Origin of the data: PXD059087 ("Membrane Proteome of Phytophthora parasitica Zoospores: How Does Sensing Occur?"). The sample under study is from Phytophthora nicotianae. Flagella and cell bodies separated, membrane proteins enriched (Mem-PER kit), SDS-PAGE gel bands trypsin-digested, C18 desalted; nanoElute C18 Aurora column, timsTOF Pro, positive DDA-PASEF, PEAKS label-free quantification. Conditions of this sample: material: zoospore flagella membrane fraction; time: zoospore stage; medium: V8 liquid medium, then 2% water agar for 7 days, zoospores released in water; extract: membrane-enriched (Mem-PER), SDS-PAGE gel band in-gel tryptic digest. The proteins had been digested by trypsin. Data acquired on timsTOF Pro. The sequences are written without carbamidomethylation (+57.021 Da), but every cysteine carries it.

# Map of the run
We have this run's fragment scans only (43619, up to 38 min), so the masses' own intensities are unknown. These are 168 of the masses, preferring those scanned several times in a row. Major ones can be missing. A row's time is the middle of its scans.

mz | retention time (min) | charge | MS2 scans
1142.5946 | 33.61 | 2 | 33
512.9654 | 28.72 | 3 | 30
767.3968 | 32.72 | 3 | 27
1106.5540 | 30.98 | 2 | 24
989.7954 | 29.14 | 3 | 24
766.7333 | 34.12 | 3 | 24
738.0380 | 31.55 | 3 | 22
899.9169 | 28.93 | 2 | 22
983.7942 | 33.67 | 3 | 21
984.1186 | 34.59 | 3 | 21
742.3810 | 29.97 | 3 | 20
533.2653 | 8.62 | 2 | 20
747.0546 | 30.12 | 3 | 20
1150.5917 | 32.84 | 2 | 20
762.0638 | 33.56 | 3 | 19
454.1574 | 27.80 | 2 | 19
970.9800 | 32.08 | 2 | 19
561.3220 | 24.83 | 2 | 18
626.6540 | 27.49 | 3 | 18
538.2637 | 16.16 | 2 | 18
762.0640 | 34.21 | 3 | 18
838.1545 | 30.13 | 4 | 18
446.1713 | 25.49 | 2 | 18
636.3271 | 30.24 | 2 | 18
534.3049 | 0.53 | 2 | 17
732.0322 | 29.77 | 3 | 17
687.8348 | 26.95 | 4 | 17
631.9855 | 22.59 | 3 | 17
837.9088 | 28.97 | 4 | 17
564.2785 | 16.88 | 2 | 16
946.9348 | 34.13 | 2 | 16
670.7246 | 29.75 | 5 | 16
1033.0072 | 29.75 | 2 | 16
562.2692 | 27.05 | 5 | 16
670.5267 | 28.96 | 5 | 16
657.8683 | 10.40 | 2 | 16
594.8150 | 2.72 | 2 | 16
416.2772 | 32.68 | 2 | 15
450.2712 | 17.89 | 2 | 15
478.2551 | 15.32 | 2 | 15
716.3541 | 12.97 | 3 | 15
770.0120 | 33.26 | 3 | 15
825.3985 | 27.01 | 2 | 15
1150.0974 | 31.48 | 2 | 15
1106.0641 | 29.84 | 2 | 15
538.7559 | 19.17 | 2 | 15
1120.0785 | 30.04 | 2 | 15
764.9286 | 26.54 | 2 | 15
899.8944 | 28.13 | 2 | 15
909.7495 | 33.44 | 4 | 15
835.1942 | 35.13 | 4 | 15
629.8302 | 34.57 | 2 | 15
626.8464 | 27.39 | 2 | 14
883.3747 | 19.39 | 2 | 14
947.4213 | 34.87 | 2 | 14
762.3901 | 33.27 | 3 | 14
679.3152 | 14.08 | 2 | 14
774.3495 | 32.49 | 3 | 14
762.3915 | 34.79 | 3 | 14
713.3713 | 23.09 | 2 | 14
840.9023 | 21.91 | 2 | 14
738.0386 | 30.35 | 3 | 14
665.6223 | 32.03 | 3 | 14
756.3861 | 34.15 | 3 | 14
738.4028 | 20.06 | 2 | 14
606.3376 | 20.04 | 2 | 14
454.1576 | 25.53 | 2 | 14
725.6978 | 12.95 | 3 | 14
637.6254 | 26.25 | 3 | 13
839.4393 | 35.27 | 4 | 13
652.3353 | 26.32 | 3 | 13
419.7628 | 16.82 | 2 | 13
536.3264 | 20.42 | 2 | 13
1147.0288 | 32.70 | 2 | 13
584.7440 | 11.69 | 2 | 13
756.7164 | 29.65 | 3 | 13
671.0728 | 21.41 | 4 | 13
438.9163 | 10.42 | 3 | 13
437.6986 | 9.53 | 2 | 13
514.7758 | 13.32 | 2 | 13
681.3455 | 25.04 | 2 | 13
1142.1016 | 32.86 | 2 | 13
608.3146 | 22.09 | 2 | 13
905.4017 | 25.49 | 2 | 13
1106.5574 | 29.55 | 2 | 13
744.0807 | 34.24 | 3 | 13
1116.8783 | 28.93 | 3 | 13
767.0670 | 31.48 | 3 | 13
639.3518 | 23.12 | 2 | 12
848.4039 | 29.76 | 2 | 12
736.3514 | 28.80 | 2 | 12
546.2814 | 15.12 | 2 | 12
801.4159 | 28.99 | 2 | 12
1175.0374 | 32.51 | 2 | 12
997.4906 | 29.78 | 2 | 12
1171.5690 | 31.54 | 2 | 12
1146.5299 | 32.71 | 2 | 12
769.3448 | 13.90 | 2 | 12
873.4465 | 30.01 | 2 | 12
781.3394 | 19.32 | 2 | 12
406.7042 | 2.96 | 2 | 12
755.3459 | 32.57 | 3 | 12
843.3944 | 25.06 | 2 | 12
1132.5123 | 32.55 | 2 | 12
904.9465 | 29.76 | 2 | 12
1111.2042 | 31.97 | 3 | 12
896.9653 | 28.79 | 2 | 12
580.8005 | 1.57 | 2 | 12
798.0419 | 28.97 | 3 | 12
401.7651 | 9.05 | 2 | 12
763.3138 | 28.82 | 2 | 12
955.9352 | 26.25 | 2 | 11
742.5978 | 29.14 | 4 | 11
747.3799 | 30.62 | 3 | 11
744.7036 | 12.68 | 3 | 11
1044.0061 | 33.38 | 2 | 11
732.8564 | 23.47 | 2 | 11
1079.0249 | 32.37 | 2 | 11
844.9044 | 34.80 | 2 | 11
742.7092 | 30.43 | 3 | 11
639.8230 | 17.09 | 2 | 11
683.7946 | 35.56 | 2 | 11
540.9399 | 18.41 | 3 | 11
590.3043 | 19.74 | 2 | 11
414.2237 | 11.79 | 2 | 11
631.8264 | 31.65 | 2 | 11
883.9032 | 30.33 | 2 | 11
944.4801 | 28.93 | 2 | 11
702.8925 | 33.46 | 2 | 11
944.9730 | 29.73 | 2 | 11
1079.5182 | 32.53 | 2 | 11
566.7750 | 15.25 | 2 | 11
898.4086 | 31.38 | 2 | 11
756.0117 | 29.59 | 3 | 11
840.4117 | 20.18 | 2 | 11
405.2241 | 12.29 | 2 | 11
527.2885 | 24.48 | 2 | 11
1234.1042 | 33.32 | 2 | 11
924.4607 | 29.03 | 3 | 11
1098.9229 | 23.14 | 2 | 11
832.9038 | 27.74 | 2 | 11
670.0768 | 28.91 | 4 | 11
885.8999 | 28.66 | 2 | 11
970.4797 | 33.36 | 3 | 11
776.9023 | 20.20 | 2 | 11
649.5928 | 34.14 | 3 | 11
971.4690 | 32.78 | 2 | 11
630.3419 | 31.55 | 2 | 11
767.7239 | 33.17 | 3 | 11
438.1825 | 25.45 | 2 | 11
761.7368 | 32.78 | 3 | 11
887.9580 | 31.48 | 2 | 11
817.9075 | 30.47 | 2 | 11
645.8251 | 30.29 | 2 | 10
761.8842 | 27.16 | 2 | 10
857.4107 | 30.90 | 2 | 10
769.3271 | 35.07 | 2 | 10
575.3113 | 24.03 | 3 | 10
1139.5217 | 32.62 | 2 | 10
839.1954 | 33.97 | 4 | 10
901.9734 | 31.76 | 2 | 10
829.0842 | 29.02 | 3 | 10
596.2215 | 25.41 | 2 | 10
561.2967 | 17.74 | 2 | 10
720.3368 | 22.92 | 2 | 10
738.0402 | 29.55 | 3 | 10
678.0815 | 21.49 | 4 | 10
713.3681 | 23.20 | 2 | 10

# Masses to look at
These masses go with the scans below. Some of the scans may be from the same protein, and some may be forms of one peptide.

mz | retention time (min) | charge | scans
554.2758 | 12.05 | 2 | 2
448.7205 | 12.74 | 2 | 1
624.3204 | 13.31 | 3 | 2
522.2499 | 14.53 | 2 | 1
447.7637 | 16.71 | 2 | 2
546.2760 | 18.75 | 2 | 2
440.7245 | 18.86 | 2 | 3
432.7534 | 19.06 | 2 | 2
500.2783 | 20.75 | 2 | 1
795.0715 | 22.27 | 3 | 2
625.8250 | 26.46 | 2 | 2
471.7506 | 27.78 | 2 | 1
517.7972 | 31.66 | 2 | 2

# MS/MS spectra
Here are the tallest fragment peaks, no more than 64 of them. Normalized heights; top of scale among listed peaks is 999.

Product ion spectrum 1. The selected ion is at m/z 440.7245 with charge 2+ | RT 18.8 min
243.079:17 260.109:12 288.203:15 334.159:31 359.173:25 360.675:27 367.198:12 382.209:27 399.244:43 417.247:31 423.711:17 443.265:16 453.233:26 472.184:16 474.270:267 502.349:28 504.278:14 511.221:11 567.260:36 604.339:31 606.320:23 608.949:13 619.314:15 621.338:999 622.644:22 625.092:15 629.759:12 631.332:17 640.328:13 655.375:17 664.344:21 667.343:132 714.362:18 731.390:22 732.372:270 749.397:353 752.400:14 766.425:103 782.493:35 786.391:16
Fragment assignments:
b2-NH3	243.079
b2	260.109
y2	288.203
y3	417.247
y4	474.270
y5	621.338
y6-H2O	731.390
y6-NH3	732.372
y6	749.397
Likeliest peptide: MQFGEIR [near certain]

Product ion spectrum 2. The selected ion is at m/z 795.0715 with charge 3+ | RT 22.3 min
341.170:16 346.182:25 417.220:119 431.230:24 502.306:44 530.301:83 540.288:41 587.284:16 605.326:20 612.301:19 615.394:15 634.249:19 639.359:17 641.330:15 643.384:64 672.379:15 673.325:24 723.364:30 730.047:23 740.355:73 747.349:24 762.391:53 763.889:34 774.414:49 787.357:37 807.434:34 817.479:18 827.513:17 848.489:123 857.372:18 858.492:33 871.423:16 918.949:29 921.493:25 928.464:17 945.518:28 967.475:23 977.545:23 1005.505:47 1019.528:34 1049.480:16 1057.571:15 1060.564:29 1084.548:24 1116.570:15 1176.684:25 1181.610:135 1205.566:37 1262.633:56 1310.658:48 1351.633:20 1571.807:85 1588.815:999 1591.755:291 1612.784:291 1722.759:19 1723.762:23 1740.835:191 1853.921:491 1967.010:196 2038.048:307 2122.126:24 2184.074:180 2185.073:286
Fragment assignments:
b3	346.182
b4	417.220
a5	502.306
b5	530.301
y5	540.288
a6	615.394
y6	639.359
b6	643.384
y8	807.434
b8	858.492
y17-NH3²⁺	918.949
y9	921.493
b9	945.518
y19²⁺	1019.528
y10	1084.548
y11	1181.610
y12	1310.658
y15	1612.784
y16	1740.835
y17	1853.921
y18	1967.010
y19	2038.048
y20	2185.073
Likeliest peptide: VVM(ox)AILQSSQEPYNPAVHNAAK [near certain]

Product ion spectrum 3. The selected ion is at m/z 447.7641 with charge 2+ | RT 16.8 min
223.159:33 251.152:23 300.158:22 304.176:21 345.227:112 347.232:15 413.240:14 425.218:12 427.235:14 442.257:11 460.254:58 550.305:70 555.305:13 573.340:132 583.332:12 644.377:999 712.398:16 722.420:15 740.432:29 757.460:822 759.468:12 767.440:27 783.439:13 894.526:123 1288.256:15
Fragment assignments:
a2	223.159
b2	251.152
internal ALD	300.158
b3-H2O	304.176
y3	345.227
internal LALD	413.240
y4	460.254
b5	550.305
y5	573.340
y6	644.377
y7-NH3	740.432
y7	757.460
precursor	894.526
Likeliest peptide: HLALDLGR [near certain]

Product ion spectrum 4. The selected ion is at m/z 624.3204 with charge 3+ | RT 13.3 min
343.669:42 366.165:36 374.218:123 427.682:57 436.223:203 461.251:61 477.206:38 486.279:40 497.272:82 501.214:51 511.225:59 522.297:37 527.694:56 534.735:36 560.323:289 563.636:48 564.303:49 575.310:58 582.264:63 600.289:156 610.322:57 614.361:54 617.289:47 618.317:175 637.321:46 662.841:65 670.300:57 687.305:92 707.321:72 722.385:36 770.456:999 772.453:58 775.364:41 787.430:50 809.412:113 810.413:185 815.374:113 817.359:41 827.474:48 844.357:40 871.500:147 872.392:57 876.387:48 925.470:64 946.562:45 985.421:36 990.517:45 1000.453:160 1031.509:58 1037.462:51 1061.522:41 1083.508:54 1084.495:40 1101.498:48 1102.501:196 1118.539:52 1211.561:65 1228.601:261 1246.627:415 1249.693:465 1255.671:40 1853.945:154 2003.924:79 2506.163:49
Fragment assignments:
y4	374.218
y5	461.251
b4-H2O	511.225
y6	560.323
b5-H2O	582.264
b5	600.289
precursor-H2O³⁺	618.317
y14-H2O²⁺	662.841
b6	687.305
y8	770.456
y16-NH3²⁺	809.412
b7	815.374
y9	871.500
b8	872.392
b9	1000.453
b10-H2O	1083.508
b10-NH3	1084.495
b10	1101.498
Likeliest peptide: HVYEASQGQTPIVSGAAR [near certain]

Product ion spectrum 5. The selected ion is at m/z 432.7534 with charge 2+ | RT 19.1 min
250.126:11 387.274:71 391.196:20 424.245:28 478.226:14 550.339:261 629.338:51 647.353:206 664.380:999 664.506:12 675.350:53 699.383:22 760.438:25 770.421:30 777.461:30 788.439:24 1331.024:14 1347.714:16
Fragment assignments:
y3	387.274
internal LNY	391.196
precursor-NH3²⁺	424.245
b4	478.226
y4	550.339
y5-NH3	647.353
y5	664.380
y6-NH3	760.438
y6	777.461
Likeliest peptide: SLNYLVR [very likely]

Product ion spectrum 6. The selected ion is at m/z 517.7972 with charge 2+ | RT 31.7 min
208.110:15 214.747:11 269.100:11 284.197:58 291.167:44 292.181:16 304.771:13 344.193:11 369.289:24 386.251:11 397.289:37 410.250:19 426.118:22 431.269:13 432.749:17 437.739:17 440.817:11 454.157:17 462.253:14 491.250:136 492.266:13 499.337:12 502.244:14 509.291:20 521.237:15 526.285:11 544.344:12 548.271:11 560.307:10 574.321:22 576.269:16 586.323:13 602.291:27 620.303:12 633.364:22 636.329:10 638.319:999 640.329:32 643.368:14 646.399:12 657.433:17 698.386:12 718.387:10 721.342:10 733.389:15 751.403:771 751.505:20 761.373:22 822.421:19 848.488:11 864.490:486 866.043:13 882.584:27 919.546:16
Fragment assignments:
b3	284.197
y3	291.167
y4-H2O	344.193
a4	369.289
b4	397.289
y8²⁺	432.749
y5	491.250
precursor-NH3²⁺	509.291
b5	544.344
y6-H2O	620.303
y6	638.319
y7-H2O	733.389
y7	751.403
y8	864.490
Likeliest peptide: GLLLFEASGK [near certain]

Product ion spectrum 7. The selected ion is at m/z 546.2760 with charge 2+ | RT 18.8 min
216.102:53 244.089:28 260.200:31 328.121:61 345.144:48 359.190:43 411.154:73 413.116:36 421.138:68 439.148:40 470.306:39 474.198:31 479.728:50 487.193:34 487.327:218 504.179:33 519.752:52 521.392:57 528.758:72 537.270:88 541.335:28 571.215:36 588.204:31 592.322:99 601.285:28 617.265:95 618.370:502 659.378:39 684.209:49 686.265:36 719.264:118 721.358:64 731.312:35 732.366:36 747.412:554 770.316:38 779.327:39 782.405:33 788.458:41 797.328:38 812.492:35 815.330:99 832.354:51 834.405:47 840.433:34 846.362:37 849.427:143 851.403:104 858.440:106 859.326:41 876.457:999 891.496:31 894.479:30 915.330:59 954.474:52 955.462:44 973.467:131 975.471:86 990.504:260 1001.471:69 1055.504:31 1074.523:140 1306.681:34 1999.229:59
Fragment assignments:
b2	216.102
y2	260.200
b3-NH3	328.121
b3	345.144
y4-NH3	470.306
y4	487.327
internal NEEM	504.179
precursor-H2O²⁺	537.270
b5-NH3	588.204
y5	618.370
b6	719.264
y6	747.412
b7-NH3	815.330
b7	832.354
y7-H2O	858.440
y7	876.457
y8-NH3	973.467
y8	990.504
Likeliest peptide: TNEEMNILK [near certain]

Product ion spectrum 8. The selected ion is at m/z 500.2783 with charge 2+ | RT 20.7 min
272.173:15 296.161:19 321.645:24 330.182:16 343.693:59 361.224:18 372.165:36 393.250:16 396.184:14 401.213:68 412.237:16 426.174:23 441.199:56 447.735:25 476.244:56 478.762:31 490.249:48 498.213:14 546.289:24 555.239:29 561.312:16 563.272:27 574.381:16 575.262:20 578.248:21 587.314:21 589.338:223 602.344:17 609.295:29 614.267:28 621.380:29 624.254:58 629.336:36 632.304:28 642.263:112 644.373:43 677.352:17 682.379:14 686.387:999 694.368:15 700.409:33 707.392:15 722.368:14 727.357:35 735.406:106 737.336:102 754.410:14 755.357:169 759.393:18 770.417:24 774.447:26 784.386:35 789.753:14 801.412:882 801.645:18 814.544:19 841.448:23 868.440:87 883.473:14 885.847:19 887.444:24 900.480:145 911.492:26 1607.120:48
Fragment assignments:
b3-H2O	296.161
y6²⁺	343.693
y3	361.224
y7²⁺	401.213
internal DPID	441.199
y4	476.244
y5	589.338
y6	686.387
y7-NH3	784.386
y7	801.412
y8	900.480
Likeliest peptide: VVDPIDSVR [near certain]

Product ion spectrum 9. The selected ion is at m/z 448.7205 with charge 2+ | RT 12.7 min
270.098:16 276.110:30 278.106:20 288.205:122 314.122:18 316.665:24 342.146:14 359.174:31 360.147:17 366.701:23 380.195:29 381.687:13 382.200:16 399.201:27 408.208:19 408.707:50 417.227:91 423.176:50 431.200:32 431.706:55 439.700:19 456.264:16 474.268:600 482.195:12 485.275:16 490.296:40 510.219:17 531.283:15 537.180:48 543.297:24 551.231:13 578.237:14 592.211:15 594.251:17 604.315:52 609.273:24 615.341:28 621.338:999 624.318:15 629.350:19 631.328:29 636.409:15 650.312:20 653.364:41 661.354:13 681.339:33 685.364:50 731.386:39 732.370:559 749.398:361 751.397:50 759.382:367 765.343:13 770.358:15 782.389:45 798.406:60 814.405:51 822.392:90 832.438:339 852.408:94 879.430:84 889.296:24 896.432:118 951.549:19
Relative to scan 1, this peptide measures about 15.99 Da heavier. Recurring here: scan 1's y2, y4, y5 and y6.
Fragment assignments:
y2	288.205
b3-CH4SO	359.174
b3	423.176
y4-H2O	456.264
y4	474.268
b5-NH3	592.211
y5-NH3	604.315
y5	621.338
y6-H2O	731.386
y6-NH3	732.370
y6	749.398
precursor	896.432
Likeliest peptide: M(ox)QFGEIR [very likely]

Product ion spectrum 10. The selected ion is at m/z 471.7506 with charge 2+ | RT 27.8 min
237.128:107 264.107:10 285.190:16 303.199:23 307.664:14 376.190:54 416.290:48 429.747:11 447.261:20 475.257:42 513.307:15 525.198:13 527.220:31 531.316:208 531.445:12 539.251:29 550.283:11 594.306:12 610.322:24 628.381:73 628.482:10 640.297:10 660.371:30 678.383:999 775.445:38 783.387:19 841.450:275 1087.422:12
Fragment assignments:
a2	237.128
y3	303.199
internal FDL	376.190
y4	416.290
internal FDLV	475.257
y5-H2O	513.307
b4	527.220
y5	531.316
internal YFDL	539.251
b5	640.297
y6-H2O	660.371
y6	678.383
y7	841.450
Likeliest peptide: TYFDLVGK [near certain]

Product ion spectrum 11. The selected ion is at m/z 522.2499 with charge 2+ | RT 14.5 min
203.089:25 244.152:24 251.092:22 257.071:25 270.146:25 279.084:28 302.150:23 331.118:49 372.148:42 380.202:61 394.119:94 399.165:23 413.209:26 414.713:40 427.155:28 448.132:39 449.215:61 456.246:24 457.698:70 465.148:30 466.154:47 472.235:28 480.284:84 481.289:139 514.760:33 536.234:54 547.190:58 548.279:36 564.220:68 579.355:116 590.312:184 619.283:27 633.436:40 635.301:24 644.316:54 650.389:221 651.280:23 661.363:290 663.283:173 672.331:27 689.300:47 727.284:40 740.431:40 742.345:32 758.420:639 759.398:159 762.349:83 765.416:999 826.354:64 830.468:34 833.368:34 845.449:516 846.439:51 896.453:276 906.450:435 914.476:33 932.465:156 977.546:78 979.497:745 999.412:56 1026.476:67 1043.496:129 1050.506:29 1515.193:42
Fragment assignments:
a2	251.092
b2	279.084
b4	465.148
y4	480.284
b5	564.220
y5	579.355
y6	650.389
b6-CH4SO	663.283
b6	727.284
b7-CH4SO	762.349
y7	765.416
b7	826.354
y8	896.453
precursor	1043.496
Likeliest peptide: M(ox)MDAVYVAK [near certain]

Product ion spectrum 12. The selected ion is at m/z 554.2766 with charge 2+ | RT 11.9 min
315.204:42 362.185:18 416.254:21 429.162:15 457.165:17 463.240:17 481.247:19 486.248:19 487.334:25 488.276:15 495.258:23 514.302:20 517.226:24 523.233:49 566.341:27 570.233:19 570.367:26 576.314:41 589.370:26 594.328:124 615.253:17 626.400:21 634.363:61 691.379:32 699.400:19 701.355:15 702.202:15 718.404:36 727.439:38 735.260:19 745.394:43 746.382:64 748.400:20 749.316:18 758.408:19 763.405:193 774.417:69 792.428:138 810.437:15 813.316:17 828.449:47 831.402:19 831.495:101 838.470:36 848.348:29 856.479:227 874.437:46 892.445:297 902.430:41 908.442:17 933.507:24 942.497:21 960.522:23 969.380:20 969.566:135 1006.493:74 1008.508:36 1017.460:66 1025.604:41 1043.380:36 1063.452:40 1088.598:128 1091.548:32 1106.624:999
Compared with scan 7, the neutral mass is about 16.00 Da heavier. Moved by the same mass: scan 7's b6 to 735.260, b7 to 848.348, y5 to 634.363, y6 to 763.405, y7 to 892.445.
Fragment assignments:
b4-NH3	457.165
y5-CH4SO	570.367
y5	634.363
b6	735.260
y6-H2O	745.394
y6-NH3	746.382
y6	763.405
y7-CH4SO	828.449
b7	848.348
y7-H2O	874.437
y7	892.445
y8-CH4SO	942.497
y8	1006.493
Likeliest peptide: TNEEM(ox)NILK [near certain]
Another precursor seems to contribute: HLETLPTPAK/2 at m/z 553.82, with y3 315.204, y4 416.254, b5 594.328, b6 691.379, y7 727.439, b7 792.428, y8 856.479, b9 960.522, y9 969.566

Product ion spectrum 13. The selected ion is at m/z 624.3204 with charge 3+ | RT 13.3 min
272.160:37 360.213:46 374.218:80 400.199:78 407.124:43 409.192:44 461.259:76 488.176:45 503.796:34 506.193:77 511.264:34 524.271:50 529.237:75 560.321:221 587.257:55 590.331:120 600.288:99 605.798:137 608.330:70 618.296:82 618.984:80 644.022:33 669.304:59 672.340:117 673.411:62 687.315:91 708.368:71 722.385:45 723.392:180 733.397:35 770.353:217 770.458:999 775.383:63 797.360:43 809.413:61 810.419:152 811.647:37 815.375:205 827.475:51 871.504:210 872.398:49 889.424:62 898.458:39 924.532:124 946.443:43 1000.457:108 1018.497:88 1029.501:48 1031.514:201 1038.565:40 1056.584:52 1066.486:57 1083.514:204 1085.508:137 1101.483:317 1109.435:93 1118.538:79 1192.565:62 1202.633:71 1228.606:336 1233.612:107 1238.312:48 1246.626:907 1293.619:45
The same precursor as scan 4 and at about the same time. Recurring here: that scan's b7, b8, b9, y4, y5, y6, y8 and y9.
Fragment assignments:
y4	374.218
b3	400.199
y5	461.259
b4	529.237
y6	560.321
b5	600.288
b6-H2O	669.304
y7	673.411
b6	687.315
y8	770.458
b7-H2O	797.360
y16-NH3²⁺	809.413
b7	815.375
y9	871.504
b8	872.398
b9	1000.457
y11-H2O	1038.565
y11	1056.584
b12-H2O	1293.619
Likeliest peptide: HVYEASQGQTPIVSGAAR [near certain]

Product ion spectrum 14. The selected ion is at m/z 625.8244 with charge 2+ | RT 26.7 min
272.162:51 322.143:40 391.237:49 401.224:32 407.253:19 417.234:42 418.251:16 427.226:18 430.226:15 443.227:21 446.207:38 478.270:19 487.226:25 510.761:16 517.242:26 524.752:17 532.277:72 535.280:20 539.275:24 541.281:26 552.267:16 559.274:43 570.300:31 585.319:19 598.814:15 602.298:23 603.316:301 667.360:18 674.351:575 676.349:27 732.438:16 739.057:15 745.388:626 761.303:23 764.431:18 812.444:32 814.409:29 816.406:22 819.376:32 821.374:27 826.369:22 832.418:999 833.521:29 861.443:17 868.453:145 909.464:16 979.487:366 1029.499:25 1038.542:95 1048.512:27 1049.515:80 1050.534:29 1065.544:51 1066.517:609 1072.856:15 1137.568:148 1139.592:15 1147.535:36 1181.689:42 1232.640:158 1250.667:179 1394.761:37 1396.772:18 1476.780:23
Fragment assignments:
b3	272.162
internal SFS	322.143
b4-H2O	401.224
y10-H2O²⁺	524.752
y4	532.277
y5	603.316
y6	674.351
y7	745.388
y8-H2O	814.409
b9-H2O	816.406
y8	832.418
y9	979.487
y10-H2O	1048.512
y10	1066.517
y11	1137.568
Likeliest peptide: LASFSAAADELR [near certain]

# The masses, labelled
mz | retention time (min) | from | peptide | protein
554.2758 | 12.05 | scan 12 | TNEEM(ox)NILK | Annexin (W2I9I2)
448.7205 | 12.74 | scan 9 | M(ox)QFGEIR | DUF4149 domain-containing protein (W2GX95)
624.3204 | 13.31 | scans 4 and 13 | HVYEASQGQTPIVSGAAR | Adipocyte plasma membrane-associated protein (W2J1P1)
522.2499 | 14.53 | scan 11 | M(ox)MDAVYVAK | Annexin (W2I9I2)
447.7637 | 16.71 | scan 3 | HLALDLGR | DUF4149 domain-containing protein (W2GX95)
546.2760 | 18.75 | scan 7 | TNEEMNILK | Annexin (W2I9I2)
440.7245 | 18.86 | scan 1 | MQFGEIR | DUF4149 domain-containing protein (W2GX95)
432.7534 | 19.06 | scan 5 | SLNYLVR | Annexin (W2I9I2)
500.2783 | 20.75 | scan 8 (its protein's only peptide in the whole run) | VVDPIDSVR | Inositol-tetrakisphosphate 1-kinase (A0A0W8C5K3) (rests on one peptide)
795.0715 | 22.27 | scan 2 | VVM(ox)AILQSSQEPYNPAVHNAAK | Annexin (W2I9I2)
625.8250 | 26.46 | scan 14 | LASFSAAADELR | Adipocyte plasma membrane-associated protein (W2J1P1)
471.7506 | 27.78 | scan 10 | TYFDLVGK | Annexin (W2I9I2)
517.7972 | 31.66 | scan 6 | GLLLFEASGK | Adipocyte plasma membrane-associated protein (W2J1P1)

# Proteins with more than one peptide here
- Scans 1, 3 and 9: 2 peptides of DUF4149 domain-containing protein (L915_07981, W2GX95). These scans cover residues 103-110 and 189-195 of its 236 residues.
- Scans 2, 5, 7, 10, 11 and 12: 5 peptides of Annexin (AM587_10009659, W2I9I2). These scans cover residues 126-134, 136-143, 160-181, 218-226 and 246-252 of its 690 residues.
- Scans 4, 6, 13 and 14: 3 peptides of Adipocyte plasma membrane-associated protein (AM587_10004961, W2J1P1). These scans cover residues 102-113, 175-184 and 375-392 of its 416 residues.